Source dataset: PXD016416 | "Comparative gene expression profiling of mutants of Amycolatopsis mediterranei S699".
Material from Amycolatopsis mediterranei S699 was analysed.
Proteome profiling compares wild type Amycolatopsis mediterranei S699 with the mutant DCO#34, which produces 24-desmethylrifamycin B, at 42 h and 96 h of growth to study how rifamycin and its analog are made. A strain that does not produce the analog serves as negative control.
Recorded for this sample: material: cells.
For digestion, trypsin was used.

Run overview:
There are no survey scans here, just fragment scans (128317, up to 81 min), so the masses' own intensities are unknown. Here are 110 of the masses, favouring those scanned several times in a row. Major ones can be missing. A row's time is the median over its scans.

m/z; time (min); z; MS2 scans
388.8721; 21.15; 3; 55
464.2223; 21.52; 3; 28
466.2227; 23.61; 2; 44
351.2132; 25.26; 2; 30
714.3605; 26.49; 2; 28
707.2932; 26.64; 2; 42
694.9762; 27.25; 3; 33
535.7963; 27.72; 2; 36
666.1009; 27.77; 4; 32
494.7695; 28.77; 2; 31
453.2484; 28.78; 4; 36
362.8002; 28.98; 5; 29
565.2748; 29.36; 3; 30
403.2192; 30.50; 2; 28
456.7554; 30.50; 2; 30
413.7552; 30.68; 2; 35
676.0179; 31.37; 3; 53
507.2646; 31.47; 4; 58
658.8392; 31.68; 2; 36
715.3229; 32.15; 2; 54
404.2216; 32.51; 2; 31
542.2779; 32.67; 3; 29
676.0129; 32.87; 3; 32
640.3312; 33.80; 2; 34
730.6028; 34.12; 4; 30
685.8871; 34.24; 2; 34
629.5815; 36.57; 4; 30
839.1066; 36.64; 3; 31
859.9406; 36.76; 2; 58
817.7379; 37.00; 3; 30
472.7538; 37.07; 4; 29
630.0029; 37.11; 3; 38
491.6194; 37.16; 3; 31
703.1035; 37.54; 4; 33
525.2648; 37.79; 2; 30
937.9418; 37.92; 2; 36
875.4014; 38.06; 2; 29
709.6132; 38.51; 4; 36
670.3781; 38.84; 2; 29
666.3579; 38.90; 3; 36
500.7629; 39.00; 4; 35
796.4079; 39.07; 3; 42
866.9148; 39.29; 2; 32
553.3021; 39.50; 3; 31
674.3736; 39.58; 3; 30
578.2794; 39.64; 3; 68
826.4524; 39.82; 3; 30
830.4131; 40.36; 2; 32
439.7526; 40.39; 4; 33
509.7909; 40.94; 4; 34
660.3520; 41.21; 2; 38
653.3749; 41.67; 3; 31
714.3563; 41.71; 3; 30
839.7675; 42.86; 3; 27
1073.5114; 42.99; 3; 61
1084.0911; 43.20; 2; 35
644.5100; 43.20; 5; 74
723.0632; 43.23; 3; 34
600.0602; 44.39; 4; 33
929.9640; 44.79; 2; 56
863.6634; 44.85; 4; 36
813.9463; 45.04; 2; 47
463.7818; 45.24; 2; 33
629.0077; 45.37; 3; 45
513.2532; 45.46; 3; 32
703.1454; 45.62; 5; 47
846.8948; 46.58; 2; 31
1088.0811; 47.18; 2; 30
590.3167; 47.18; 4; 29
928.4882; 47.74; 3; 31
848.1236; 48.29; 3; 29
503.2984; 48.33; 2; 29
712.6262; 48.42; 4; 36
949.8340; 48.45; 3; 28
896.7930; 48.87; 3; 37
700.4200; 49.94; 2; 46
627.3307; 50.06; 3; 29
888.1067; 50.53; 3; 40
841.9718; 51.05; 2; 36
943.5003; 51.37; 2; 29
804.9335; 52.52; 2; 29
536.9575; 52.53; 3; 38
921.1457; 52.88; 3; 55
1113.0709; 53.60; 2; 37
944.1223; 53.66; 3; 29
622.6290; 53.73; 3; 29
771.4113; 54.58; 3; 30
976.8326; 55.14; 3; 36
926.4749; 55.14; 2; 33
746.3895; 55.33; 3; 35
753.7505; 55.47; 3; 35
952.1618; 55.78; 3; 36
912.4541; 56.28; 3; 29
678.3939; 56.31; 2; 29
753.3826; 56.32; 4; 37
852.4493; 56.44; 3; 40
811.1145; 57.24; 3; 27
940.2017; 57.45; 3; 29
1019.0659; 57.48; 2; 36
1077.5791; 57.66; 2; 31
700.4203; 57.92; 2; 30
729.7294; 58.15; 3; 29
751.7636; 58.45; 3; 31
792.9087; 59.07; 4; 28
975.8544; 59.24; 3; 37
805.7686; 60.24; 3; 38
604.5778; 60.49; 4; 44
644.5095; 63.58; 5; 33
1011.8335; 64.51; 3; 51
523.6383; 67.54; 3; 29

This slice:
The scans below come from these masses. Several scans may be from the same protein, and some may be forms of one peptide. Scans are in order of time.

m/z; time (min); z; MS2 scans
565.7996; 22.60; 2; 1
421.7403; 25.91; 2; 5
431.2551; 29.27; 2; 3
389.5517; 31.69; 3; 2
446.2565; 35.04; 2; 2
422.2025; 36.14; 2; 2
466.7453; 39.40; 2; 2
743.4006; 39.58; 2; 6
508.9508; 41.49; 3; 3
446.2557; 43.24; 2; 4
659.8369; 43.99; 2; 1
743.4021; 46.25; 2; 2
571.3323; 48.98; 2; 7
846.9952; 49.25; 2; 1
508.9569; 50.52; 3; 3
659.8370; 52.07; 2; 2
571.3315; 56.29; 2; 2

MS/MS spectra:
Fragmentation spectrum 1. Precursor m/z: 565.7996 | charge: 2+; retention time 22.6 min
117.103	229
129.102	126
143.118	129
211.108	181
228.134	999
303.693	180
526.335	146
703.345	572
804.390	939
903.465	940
Labelled peaks:
b_2-NH3 211.108
b_2 228.134
y_7 703.345
y_8 804.390
y_9 903.465
Proposed peptide: VQVTGGTANQR
P(correct): 90%
From: Alpha-1,2-mannosidase (RAM_40555, A0A9R0P578)

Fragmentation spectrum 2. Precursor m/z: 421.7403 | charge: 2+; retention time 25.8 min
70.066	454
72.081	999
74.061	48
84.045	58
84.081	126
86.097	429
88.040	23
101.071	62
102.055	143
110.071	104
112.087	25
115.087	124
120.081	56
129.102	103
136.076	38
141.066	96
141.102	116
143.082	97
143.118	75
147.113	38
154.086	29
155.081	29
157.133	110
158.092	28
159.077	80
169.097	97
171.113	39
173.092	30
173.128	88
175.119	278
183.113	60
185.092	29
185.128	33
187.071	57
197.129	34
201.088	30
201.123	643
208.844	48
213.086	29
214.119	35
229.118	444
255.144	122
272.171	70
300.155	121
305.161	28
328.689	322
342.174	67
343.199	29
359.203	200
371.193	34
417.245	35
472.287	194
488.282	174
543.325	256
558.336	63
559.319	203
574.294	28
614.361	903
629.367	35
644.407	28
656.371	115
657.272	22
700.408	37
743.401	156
Labelled peaks:
imm. P 70.066
imm. V 72.081
imm. E-H2O 84.045
imm. L/I 86.097
imm. E 102.055
imm. R-NH3 112.087
int(AA-CO) 115.087
int(AA) 143.082
int(AI-CO) 157.133
y_1-NH3 158.092
int(EA-CO) 173.092
y_1 175.119
int(SP) 185.092
int(AI) 185.128
int(EA) 201.088
a_2 201.123
b_2 229.118
y_2-NH3 255.144
y_2 272.171
b_3 300.155
y_3-NH3 342.174
a_4 343.199
y_3 359.203
b_4 371.193
y_4 472.287
y_5 543.325
y_6 614.361
y_7 743.401
Proposed peptide: VEAAISPR
P(correct): 99%
From: Lipopolysaccharide biosynthesis protein RfbH (RAM_03260, A0A9R0U623)

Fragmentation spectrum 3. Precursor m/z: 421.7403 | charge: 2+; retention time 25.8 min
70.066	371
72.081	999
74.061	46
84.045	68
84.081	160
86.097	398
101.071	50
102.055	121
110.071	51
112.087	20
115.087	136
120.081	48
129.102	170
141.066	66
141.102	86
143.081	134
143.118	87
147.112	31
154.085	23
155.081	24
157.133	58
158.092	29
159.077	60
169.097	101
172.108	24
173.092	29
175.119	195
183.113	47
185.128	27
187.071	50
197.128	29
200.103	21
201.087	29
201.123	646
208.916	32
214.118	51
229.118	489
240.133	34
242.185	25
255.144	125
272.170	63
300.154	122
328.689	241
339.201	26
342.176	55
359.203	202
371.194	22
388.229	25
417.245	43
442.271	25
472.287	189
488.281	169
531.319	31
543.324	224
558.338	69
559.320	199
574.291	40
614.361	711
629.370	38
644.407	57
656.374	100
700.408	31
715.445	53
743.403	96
Same precursor as scan 2 and at about the same time. Shared peaks include that scan's b_4, y_1, y_2, y_3, y_4, y_5, y_6 and y_7.
Labelled peaks:
imm. P 70.066
imm. V 72.081
imm. E-H2O 84.045
imm. L/I 86.097
imm. E 102.055
imm. R-NH3 112.087
int(AA-CO) 115.087
int(AA) 143.081
int(AI-CO) 157.133
y_1-NH3 158.092
int(EA-CO) 173.092
y_1 175.119
int(AI) 185.128
int(EA) 201.087
a_2 201.123
b_2 229.118
y_2-NH3 255.144
y_2 272.170
b_3 300.154
y_3-NH3 342.176
y_3 359.203
b_4 371.194
y_4 472.287
y_5 543.324
y_6 614.361
y_7 743.403
Proposed peptide: VEAAISPR
P(correct): 99%
From: Lipopolysaccharide biosynthesis protein RfbH (RAM_03260, A0A9R0U623)

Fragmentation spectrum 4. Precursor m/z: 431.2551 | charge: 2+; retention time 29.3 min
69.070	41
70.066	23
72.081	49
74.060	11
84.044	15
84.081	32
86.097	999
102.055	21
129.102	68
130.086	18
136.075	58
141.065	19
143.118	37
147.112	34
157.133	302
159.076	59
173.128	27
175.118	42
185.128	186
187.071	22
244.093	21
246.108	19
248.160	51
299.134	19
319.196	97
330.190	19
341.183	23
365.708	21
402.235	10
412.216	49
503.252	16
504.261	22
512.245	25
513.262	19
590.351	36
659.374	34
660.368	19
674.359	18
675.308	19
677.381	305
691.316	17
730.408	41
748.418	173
Labelled peaks:
imm. T 74.060
imm. K-NH3 84.081
imm. L/I 86.097
y_1-H2O 129.102
y_1-NH3 130.086
int(AS-H2O) 141.065
y_1 147.112
a_2 157.133
int(AS) 159.076
b_2 185.128
int(SGT) 246.108
y_2 248.160
y_3 319.196
y_7-H2O 2+ 330.190
y_8-H2O 2+ 365.708
b_5-H2O 412.216
y_6 590.351
y_7-H2O 659.374
y_7 677.381
y_8-H2O 730.408
y_8 748.418
Proposed peptide: IASGTIATK
P(correct): 99%
From: Lipopolysaccharide biosynthesis protein RfbH (RAM_03260, A0A9R0U623)

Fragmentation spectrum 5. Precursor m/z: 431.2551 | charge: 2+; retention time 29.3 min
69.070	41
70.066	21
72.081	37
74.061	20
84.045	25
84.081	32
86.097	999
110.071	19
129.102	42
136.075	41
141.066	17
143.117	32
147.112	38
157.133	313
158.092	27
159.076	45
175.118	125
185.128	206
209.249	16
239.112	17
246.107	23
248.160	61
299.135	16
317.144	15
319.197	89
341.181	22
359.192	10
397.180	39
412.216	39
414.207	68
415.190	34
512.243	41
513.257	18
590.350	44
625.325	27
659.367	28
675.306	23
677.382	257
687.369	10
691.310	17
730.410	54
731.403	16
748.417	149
The same precursor as scan 4 and at about the same time. Shared peaks include scan 4's b_2, y_1, y_2, y_3, y_6, y_7 and y_8.
Labelled peaks:
imm. T 74.061
imm. K-NH3 84.081
imm. L/I 86.097
y_1-H2O 129.102
int(AS-H2O) 141.066
y_1 147.112
a_2 157.133
int(AS) 159.076
b_2 185.128
int(SGT) 246.107
y_2 248.160
int(ASGT) 317.144
y_3 319.197
int(SGTI) 359.192
b_5-H2O 412.216
y_6 590.350
y_7-H2O 659.367
y_7 677.382
y_8-H2O 730.410
y_8 748.417
Proposed peptide: IASGTIATK
P(correct): 99%
From: Lipopolysaccharide biosynthesis protein RfbH (RAM_03260, A0A9R0U623)

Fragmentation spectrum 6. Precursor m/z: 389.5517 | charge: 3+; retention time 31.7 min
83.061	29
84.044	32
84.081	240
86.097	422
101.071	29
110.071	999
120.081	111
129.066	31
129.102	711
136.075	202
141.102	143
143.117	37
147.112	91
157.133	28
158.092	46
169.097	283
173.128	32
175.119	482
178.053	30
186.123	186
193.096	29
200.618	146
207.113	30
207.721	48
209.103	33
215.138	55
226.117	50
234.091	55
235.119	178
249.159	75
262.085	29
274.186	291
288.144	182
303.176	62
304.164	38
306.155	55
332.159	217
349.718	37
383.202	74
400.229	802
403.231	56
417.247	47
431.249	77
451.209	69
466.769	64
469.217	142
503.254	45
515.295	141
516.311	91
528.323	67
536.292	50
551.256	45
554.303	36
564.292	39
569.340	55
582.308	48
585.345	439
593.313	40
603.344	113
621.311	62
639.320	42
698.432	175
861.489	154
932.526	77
Labelled peaks:
imm. Q-NH3 84.044
imm. K-NH3 84.081
imm. L/I 86.097
imm. Q 101.071
imm. H 110.071
imm. Y 136.075
int(PA-CO) 141.102
y_1-NH3 158.092
int(PA) 169.097
y_1 175.119
int(GK) 186.123
y_3 2+ 200.618
int(PQ) 226.117
b_2 235.119
b_3-H2O 288.144
y_2 303.176
b_3 306.155
int(PAY) 332.159
y_6 2+ 349.718
y_3-NH3 383.202
y_3 400.229
y_7 2+ 431.249
b_4-H2O 451.209
y_8 2+ 466.769
b_4 469.217
y_9 2+ 515.295
y_4 528.323
b_5-H2O 564.292
y_5 585.345
b_6-H2O 621.311
b_6 639.320
y_6 698.432
y_7 861.489
y_8 932.526
Proposed peptide: HPAYIGKPQR
P(correct): 99%
From: Lipopolysaccharide biosynthesis protein RfbH (RAM_03260, A0A9R0U623)

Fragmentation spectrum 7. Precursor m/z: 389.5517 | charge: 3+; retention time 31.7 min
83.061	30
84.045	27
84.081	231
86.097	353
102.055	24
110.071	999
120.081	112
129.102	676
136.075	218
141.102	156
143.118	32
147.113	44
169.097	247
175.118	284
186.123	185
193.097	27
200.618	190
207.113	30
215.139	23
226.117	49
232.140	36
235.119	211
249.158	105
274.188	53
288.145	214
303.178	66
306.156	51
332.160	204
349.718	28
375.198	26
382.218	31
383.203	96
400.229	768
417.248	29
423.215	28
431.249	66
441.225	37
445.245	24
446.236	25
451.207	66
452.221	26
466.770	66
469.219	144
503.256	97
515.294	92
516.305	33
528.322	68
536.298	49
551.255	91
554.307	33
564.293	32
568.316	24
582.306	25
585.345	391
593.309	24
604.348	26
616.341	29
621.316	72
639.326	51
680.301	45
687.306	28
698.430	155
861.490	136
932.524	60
Same precursor as scan 6 and at about the same time. Shared peaks include scan 6's y_5, y_6, y_6 2+, y_7, y_7 2+, y_8, y_8 2+ and y_9 2+.
Labelled peaks:
imm. Q-NH3 84.045
imm. K-NH3 84.081
imm. L/I 86.097
imm. H 110.071
imm. Y 136.075
int(PA-CO) 141.102
int(PA) 169.097
y_1 175.118
int(GK) 186.123
y_3 2+ 200.618
int(PQ) 226.117
b_2 235.119
b_3-H2O 288.145
y_2 303.178
b_3 306.156
int(PAY) 332.160
y_6 2+ 349.718
y_3-H2O 382.218
y_3-NH3 383.203
y_3 400.229
y_7 2+ 431.249
a_4 441.225
int(PAYI) 445.245
b_4-H2O 451.207
y_8 2+ 466.770
b_4 469.219
y_9 2+ 515.294
y_4 528.322
a_5 554.307
b_5-H2O 564.293
y_5-NH3 568.316
b_5 582.306
y_5 585.345
b_6-H2O 621.316
b_6 639.326
y_6 698.430
y_7 861.490
y_8 932.524
Proposed peptide: HPAYIGKPQR
P(correct): 99%
From: Lipopolysaccharide biosynthesis protein RfbH (RAM_03260, A0A9R0U623)

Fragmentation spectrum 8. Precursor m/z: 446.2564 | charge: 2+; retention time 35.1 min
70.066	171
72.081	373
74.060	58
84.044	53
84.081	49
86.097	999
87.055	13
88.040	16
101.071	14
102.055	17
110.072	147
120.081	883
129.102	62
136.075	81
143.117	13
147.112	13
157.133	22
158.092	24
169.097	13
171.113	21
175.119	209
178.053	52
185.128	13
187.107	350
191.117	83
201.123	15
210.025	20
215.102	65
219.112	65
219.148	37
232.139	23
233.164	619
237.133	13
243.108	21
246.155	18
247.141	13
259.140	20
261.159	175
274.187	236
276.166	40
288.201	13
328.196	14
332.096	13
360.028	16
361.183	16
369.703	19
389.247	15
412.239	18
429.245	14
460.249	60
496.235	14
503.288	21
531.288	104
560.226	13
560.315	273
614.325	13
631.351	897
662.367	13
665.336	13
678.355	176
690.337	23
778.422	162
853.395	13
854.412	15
Labelled peaks:
imm. T 74.060
imm. L/I 86.097
imm. N 87.055
imm. F 120.081
y_1-NH3 158.092
y_1 175.119
int(FA-CO) 191.117
int(FA) 219.112
a_2 233.164
int(AGN) 243.108
y_2-NH3 259.140
b_2 261.159
y_2 276.166
y_3 389.247
y_4 503.288
y_5 560.315
y_6-NH3 614.325
y_6 631.351
y_7 778.422
Proposed peptide: LFAGNLTR
P(correct): 99%
From: Lipopolysaccharide biosynthesis protein RfbH (RAM_03260, A0A9R0U623)

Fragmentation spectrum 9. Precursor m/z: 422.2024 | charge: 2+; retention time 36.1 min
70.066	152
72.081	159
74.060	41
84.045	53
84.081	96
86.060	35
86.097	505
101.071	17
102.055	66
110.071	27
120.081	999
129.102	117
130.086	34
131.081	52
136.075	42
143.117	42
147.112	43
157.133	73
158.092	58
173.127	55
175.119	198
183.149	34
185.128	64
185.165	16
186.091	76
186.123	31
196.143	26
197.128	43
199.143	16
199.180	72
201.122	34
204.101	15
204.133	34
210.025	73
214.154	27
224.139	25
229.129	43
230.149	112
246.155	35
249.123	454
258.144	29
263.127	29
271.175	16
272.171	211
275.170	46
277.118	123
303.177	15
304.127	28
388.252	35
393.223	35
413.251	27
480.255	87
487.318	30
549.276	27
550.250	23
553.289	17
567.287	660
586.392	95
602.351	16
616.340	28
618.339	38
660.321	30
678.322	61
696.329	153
Labelled peaks:
imm. E-H2O 84.045
imm. E 102.055
imm. F 120.081
y_1-NH3 158.092
y_1 175.119
y_2-NH3 229.129
y_2 246.155
a_2 249.123
b_2 277.118
y_3 393.223
y_4 480.255
y_5-H2O 549.276
y_5 567.287
y_6-H2O 678.322
y_6 696.329
Proposed peptide: FESSFAR
P(correct): 99%
From: Lipopolysaccharide biosynthesis protein RfbH (RAM_03260, A0A9R0U623)

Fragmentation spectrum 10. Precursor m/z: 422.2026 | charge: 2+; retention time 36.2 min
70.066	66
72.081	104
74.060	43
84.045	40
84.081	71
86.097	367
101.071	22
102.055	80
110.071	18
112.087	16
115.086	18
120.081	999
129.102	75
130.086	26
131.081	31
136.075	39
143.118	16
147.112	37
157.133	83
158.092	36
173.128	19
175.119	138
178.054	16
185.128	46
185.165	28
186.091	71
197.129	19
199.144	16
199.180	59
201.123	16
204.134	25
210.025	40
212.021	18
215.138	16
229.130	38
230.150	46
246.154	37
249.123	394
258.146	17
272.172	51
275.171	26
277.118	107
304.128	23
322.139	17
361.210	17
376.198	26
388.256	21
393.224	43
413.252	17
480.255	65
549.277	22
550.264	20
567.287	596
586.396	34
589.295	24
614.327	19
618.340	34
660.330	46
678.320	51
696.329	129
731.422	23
Same precursor as scan 9 and at about the same time. Recurring here: scan 9's b_2, y_1, y_2, y_3, y_4, y_5 and y_6.
Labelled peaks:
imm. E-H2O 84.045
imm. E 102.055
imm. R-NH3 112.087
imm. F 120.081
y_1-NH3 158.092
y_1 175.119
y_2-NH3 229.130
y_2 246.154
a_2 249.123
b_2 277.118
int(SSF-H2O) 304.128
int(SSF) 322.139
y_3-NH3 376.198
y_3 393.224
y_4 480.255
y_5-H2O 549.277
y_5-NH3 550.264
y_5 567.287
y_6-H2O 678.320
y_6 696.329
Proposed peptide: FESSFAR
P(correct): 99%
From: Lipopolysaccharide biosynthesis protein RfbH (RAM_03260, A0A9R0U623)

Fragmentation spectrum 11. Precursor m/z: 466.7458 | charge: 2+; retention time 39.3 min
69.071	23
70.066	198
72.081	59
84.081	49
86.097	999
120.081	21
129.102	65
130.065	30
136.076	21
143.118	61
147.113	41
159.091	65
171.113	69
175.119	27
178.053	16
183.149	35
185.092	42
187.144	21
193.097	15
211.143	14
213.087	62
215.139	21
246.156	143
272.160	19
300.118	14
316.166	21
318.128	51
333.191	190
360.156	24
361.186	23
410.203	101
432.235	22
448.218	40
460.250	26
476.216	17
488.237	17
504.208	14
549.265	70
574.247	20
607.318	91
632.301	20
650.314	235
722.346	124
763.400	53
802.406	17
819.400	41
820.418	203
Labelled peaks:
imm. P 70.066
imm. V 72.081
imm. L/I 86.097
imm. F 120.081
y_1 175.119
a_2 183.149
int(PD-CO) 185.092
b_2 211.143
int(PD) 213.087
y_2 246.156
int(PDF) 360.156
y_3 361.186
y_7 2+ 410.203
y_4 460.250
int(PDFVD) 574.247
y_5 607.318
y_6 722.346
y_7 819.400
Proposed peptide: LPDFVDAR
P(correct): 99%
From: Lipopolysaccharide biosynthesis protein RfbH (RAM_03260, A0A9R0U623)
Probably mixed in: LGITTDWK, 2+, precursor 467.26. Ions: y_1 147.113, b_2 171.113, y_2 333.191, y_3 448.218, y_4 549.265, y_5 650.314, y_6 763.400, y_7 820.418

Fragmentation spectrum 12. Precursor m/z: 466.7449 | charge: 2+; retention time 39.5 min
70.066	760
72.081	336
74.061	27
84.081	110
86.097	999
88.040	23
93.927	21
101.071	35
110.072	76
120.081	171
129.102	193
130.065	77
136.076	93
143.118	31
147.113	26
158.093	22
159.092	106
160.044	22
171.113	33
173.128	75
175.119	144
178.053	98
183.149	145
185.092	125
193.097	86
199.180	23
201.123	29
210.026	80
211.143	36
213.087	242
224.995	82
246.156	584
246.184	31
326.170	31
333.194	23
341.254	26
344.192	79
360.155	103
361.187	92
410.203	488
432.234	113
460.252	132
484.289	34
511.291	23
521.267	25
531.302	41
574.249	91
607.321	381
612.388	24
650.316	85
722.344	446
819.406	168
Same precursor as scan 11 and at about the same time. Shared peaks include that scan's y_1, y_2, y_3, y_4, y_5, y_6, y_7 and y_7 2+.
Labelled peaks:
imm. P 70.066
imm. V 72.081
imm. L/I 86.097
imm. D 88.040
imm. F 120.081
y_1-NH3 158.093
y_1 175.119
a_2 183.149
int(PD-CO) 185.092
b_2 211.143
int(PD) 213.087
y_2 246.156
b_3 326.170
int(PDF) 360.155
y_3 361.187
y_7 2+ 410.203
y_4 460.252
int(PDFVD) 574.249
y_5 607.321
y_6 722.344
y_7 819.406
Proposed peptide: LPDFVDAR
P(correct): 99%
From: Lipopolysaccharide biosynthesis protein RfbH (RAM_03260, A0A9R0U623)

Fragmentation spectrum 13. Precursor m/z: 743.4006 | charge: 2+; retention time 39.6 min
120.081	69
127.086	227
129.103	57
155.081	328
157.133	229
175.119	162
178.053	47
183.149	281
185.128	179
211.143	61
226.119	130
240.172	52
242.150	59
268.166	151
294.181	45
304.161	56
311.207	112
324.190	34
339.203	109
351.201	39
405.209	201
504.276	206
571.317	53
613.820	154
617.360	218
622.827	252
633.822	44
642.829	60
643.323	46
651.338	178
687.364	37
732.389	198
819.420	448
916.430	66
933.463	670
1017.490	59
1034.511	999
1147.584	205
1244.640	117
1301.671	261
Labelled peaks:
int(GP-CO) 127.086
int(GP) 155.081
a_2 157.133
y_1 175.119
int(PL-CO) 183.149
b_2 185.128
int(PL) 211.143
int(AGP) 226.119
b_3 242.150
int(GPL) 268.166
y_2 304.161
a_4 311.207
b_4 339.203
y_3 405.209
y_4 504.276
y_11-H2O 2+ 613.820
y_5 617.360
y_11 2+ 622.827
y_12-NH3 2+ 642.829
y_12 2+ 651.338
y_6 732.389
y_7 819.420
y_8-NH3 916.430
y_8 933.463
y_9-NH3 1017.490
y_9 1034.511
y_10 1147.584
y_11 1244.640
y_12 1301.671
Proposed peptide: IAGPLTNSDIVTER
P(correct): 99%
From: Lipopolysaccharide biosynthesis protein RfbH (RAM_03260, A0A9R0U623)

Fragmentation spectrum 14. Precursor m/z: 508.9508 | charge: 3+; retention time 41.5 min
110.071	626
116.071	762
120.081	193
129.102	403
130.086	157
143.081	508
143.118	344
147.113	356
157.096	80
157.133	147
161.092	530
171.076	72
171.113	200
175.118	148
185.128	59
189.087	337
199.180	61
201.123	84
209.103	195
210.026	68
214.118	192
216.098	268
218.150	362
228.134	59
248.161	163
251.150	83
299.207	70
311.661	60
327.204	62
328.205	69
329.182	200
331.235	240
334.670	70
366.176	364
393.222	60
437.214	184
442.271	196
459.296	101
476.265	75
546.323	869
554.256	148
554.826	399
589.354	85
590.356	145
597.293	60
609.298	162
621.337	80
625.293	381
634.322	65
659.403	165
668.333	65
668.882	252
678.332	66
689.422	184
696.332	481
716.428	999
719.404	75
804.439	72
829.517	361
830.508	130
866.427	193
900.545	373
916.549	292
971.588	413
Labelled peaks:
imm. H 110.071
y_1-H2O 129.102
y_1-NH3 130.086
int(AA) 143.081
int(LG-CO) 143.118
y_1 147.113
int(AL-CO) 157.133
a_2 161.092
b_2-H2O 171.076
int(LG) 171.113
int(AL) 185.128
b_2 189.087
y_2-NH3 201.123
int(HA) 209.103
int(SQ) 216.098
y_2 218.150
int(IH) 251.150
int(LSQ) 329.182
y_3 331.235
int(DIH) 366.176
int(IHAA) 393.222
int(DIHA) 437.214
y_4-NH3 442.271
y_4 459.296
y_5 546.323
b_5 554.256
y_11 2+ 554.826
b_6 625.293
y_6 659.403
a_7 668.333
y_13 2+ 668.882
b_7 696.332
y_7 716.428
y_14 2+ 719.404
y_8 829.517
b_9 866.427
y_9 900.545
y_10 971.588
Proposed peptide: STDIHAALGLSQLAK
P(correct): 99%
From: Lipopolysaccharide biosynthesis protein RfbH (RAM_03260, A0A9R0U623)

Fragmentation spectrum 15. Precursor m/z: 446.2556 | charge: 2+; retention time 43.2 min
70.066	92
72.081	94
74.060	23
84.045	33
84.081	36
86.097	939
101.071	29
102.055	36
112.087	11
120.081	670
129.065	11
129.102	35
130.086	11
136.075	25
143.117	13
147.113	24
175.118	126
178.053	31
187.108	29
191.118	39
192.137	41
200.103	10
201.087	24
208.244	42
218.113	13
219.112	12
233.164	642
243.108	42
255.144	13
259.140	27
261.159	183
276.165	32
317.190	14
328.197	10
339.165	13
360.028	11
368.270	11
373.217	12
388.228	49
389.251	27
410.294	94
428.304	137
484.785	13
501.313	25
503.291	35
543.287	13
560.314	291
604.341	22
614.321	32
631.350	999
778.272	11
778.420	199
Same precursor as scan 8, but 8 min later. Recurring here: scan 8's b_2, y_1, y_2, y_3, y_4, y_5, y_6 and y_7.
Labelled peaks:
imm. T 74.060
imm. L/I 86.097
int(AG-CO) 101.071
imm. R-NH3 112.087
imm. F 120.081
int(AG) 129.065
y_1 175.118
int(FA-CO) 191.118
int(FA) 219.112
a_2 233.164
int(AGN) 243.108
y_2-NH3 259.140
b_2 261.159
y_2 276.165
y_3 389.251
y_4 503.291
y_5-NH3 543.287
y_5 560.314
y_6-NH3 614.321
y_6 631.350
y_7 778.420
Proposed peptide: LFAGNLTR
P(correct): 99%
From: Lipopolysaccharide biosynthesis protein RfbH (RAM_03260, A0A9R0U623)

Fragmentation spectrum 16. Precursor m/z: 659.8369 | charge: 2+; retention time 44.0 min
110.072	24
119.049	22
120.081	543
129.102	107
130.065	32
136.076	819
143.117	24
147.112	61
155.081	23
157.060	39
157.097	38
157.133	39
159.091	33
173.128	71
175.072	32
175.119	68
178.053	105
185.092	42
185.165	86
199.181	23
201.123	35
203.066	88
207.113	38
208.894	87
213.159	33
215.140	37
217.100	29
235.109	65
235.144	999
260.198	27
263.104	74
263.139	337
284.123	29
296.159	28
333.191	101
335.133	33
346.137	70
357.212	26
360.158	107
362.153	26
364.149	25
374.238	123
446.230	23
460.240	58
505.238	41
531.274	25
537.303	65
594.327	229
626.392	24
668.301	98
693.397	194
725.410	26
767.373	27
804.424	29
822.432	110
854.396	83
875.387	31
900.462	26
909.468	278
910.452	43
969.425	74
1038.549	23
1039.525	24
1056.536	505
Labelled peaks:
imm. F 120.081
y_1-H2O 129.102
imm. Y 136.076
y_1 147.112
int(VG) 157.097
int(FS-CO) 207.113
int(FS) 235.109
a_2 235.144
y_2 260.198
b_2 263.139
int(GYN) 335.133
int(FSE-H2O) 346.137
y_3-NH3 357.212
int(FSE) 364.149
y_3 374.238
y_8-H2O 2+ 446.230
y_4 537.303
y_5 594.327
y_6 693.397
y_7-H2O 804.424
y_7 822.432
y_8 909.468
y_9-NH3 1039.525
y_9 1056.536
Proposed peptide: YVFSEVGYNLK
P(correct): 99%
From: Lipopolysaccharide biosynthesis protein RfbH (RAM_03260, A0A9R0U623)
Probably mixed in: SDFDSVYGDWK, 2+, precursor 659.78. Ions: b_2 203.066, y_2 333.191, y_4 505.238, y_5 668.301, y_6 767.373, y_8 969.425

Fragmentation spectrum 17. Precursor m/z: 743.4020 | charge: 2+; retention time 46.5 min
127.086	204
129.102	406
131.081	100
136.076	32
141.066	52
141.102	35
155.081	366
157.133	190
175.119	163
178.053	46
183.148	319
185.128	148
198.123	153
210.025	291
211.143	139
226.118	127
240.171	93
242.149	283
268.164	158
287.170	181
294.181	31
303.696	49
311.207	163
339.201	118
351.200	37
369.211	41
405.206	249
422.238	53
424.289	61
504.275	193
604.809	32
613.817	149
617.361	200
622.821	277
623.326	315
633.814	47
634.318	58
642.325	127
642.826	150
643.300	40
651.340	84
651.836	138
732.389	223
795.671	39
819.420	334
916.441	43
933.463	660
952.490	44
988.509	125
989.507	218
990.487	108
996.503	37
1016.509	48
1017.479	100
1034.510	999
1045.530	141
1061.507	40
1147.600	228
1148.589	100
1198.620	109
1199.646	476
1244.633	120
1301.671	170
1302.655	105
Same precursor as scan 13, but 7 min later. The peaks in common include scan 13's y_7, y_8, y_9, y_10, y_11, y_11 2+, y_12 and y_12 2+.
Labelled peaks:
int(GP-CO) 127.086
int(GP) 155.081
a_2 157.133
y_1 175.119
int(PL-CO) 183.148
b_2 185.128
int(PL) 211.143
int(AGP) 226.118
b_3 242.149
int(GPL) 268.164
a_4 311.207
b_4 339.201
int(GPLT) 369.211
y_3 405.206
y_4 504.275
y_11-H2O 2+ 613.817
y_5 617.361
y_11 2+ 622.821
y_11 2+ M+1 623.326
y_12-H2O 2+ 642.325
y_12-NH3 2+ 642.826
y_12 2+ 651.340
y_6 732.389
y_7 819.420
y_8-NH3 916.441
y_8 933.463
y_9-H2O 1016.509
y_9-NH3 1017.479
y_9 1034.510
y_10 1147.600
y_11 1244.633
y_12 1301.671
Proposed peptide: IAGPLTNSDIVTER
P(correct): 99%
From: Lipopolysaccharide biosynthesis protein RfbH (RAM_03260, A0A9R0U623)

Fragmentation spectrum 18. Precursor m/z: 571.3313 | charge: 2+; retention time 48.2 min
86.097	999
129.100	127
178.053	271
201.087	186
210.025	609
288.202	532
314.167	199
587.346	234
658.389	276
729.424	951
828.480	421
Labelled peaks:
imm. L/I 86.097
b_2 201.087
y_2 288.202
b_3 314.167
y_5 587.346
y_6 658.389
y_7 729.424
y_8 828.480
Proposed peptide: EALVAAALDLR
P(correct): 99%
From: Lipopolysaccharide biosynthesis protein RfbH (RAM_03260, A0A9R0U623)

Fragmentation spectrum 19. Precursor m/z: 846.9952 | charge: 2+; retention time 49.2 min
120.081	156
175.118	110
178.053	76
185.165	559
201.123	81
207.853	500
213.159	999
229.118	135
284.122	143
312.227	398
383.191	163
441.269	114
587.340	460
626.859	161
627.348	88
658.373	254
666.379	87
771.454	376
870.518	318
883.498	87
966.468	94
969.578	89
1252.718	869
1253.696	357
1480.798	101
Labelled peaks:
a_2 185.165
int(VE-CO) 201.123
b_2 213.159
int(VE) 229.118
int(EPG) 284.122
b_3 312.227
int(VEPG) 383.191
b_4 441.269
y_5 587.340
y_12 2+ 626.859
y_6 658.373
y_7 771.454
y_8 870.518
y_12 1252.718
y_14 1480.798
Proposed peptide: LVVEPGEVVLAPTLEK
P(correct): 90%
From: Deoxycytidine triphosphate deaminase (dcd, A0A9R0UBU3)

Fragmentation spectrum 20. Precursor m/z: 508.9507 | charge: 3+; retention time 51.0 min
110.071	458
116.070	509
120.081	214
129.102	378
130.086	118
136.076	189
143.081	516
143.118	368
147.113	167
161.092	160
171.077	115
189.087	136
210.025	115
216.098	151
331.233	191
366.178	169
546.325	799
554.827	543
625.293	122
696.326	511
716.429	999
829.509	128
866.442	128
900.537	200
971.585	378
The same precursor as scan 14, but 9 min later. Recurring here: scan 14's y_1, y_3, y_5, y_7, y_8, y_9, y_10 and y_11 2+.
Labelled peaks:
imm. H 110.071
y_1-H2O 129.102
y_1-NH3 130.086
int(AA) 143.081
y_1 147.113
a_2 161.092
b_2-H2O 171.077
b_2 189.087
int(SQ) 216.098
y_3 331.233
int(DIH) 366.178
y_5 546.325
y_11 2+ 554.827
b_6 625.293
b_7 696.326
y_7 716.429
y_8 829.509
b_9 866.442
y_9 900.537
y_10 971.585
Proposed peptide: STDIHAALGLSQLAK
P(correct): 99%
From: Lipopolysaccharide biosynthesis protein RfbH (RAM_03260, A0A9R0U623)

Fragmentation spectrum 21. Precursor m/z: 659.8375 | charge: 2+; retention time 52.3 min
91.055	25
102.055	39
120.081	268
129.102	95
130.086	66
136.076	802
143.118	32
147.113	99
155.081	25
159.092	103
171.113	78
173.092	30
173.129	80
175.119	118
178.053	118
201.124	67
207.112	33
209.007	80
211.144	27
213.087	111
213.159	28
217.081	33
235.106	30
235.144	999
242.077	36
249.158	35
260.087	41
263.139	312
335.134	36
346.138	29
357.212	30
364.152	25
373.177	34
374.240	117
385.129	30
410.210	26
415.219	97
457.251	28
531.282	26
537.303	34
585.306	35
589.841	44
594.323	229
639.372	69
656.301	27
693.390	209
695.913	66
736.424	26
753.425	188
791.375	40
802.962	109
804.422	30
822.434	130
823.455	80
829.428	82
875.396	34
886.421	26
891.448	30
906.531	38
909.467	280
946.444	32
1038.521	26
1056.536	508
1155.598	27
The same precursor as scan 16, but 8 min later. Recurring here: that scan's y_1, y_3, y_4, y_5, y_6, y_7, y_8 and y_9.
Labelled peaks:
imm. E 102.055
imm. F 120.081
y_1-H2O 129.102
y_1-NH3 130.086
imm. Y 136.076
y_1 147.113
int(FS-CO) 207.112
int(SE) 217.081
int(FS) 235.106
a_2 235.144
b_2 263.139
int(GYN) 335.134
int(FSE-H2O) 346.138
y_3-NH3 357.212
int(FSE) 364.152
y_3 374.240
b_3 410.210
y_4 537.303
y_5 594.323
y_6 693.390
y_7-H2O 804.422
y_7 822.434
y_8-H2O 891.448
y_8 909.467
y_9-H2O 1038.521
y_9 1056.536
y_10 1155.598
Proposed peptide: YVFSEVGYNLK
P(correct): 99%
From: Lipopolysaccharide biosynthesis protein RfbH (RAM_03260, A0A9R0U623)

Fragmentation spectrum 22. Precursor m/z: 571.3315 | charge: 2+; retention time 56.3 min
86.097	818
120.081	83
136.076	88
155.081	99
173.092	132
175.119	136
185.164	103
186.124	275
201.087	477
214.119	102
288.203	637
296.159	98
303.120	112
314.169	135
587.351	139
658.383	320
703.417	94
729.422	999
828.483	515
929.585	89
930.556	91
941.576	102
The same precursor as scan 18, but 8 min later. Shared peaks include scan 18's b_2, b_3, y_2, y_5, y_6, y_7 and y_8.
Labelled peaks:
imm. L/I 86.097
a_2 173.092
y_1 175.119
b_2 201.087
int(AAA) 214.119
y_2 288.203
b_3-H2O 296.159
b_3 314.169
y_5 587.351
y_6 658.383
y_7 729.422
y_8 828.483
y_9 941.576
Proposed peptide: EALVAAALDLR
P(correct): 99%
From: Lipopolysaccharide biosynthesis protein RfbH (RAM_03260, A0A9R0U623)

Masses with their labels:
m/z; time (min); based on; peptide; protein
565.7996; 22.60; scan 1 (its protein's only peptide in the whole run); VQVTGGTANQR; Alpha-1,2-mannosidase (A0A9R0P578) (rests on one peptide)
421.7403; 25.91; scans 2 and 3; VEAAISPR; Lipopolysaccharide biosynthesis protein RfbH (A0A9R0U623)
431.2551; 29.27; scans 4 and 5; IASGTIATK; Lipopolysaccharide biosynthesis protein RfbH (A0A9R0U623)
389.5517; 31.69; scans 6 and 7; HPAYIGKPQR; Lipopolysaccharide biosynthesis protein RfbH (A0A9R0U623)
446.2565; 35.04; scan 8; LFAGNLTR; Lipopolysaccharide biosynthesis protein RfbH (A0A9R0U623)
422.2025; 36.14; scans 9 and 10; FESSFAR; Lipopolysaccharide biosynthesis protein RfbH (A0A9R0U623)
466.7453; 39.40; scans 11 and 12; LPDFVDAR; Lipopolysaccharide biosynthesis protein RfbH (A0A9R0U623)
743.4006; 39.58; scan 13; IAGPLTNSDIVTER; Lipopolysaccharide biosynthesis protein RfbH (A0A9R0U623)
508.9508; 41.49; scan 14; STDIHAALGLSQLAK; Lipopolysaccharide biosynthesis protein RfbH (A0A9R0U623)
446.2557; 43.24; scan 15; LFAGNLTR; Lipopolysaccharide biosynthesis protein RfbH (A0A9R0U623)
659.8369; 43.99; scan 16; YVFSEVGYNLK; Lipopolysaccharide biosynthesis protein RfbH (A0A9R0U623)
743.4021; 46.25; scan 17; IAGPLTNSDIVTER; Lipopolysaccharide biosynthesis protein RfbH (A0A9R0U623)
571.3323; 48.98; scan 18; EALVAAALDLR; Lipopolysaccharide biosynthesis protein RfbH (A0A9R0U623)
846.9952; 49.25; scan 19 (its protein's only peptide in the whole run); LVVEPGEVVLAPTLEK; dcd (rests on one peptide)
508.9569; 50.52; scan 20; STDIHAALGLSQLAK; Lipopolysaccharide biosynthesis protein RfbH (A0A9R0U623)
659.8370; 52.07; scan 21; YVFSEVGYNLK; Lipopolysaccharide biosynthesis protein RfbH (A0A9R0U623)
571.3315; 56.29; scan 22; EALVAAALDLR; Lipopolysaccharide biosynthesis protein RfbH (A0A9R0U623)

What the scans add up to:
- Scans 2, 3, 4, 5, 6, 7, 8, 9, 10, 11, 12, 13, 14, 15, 16, 17, 18, 20, 21 and 22: 10 peptides of Lipopolysaccharide biosynthesis protein RfbH (RAM_03260, A0A9R0U623). These scans cover residues 47-73, 151-158, 280-313 and 375-406 of its 435 residues.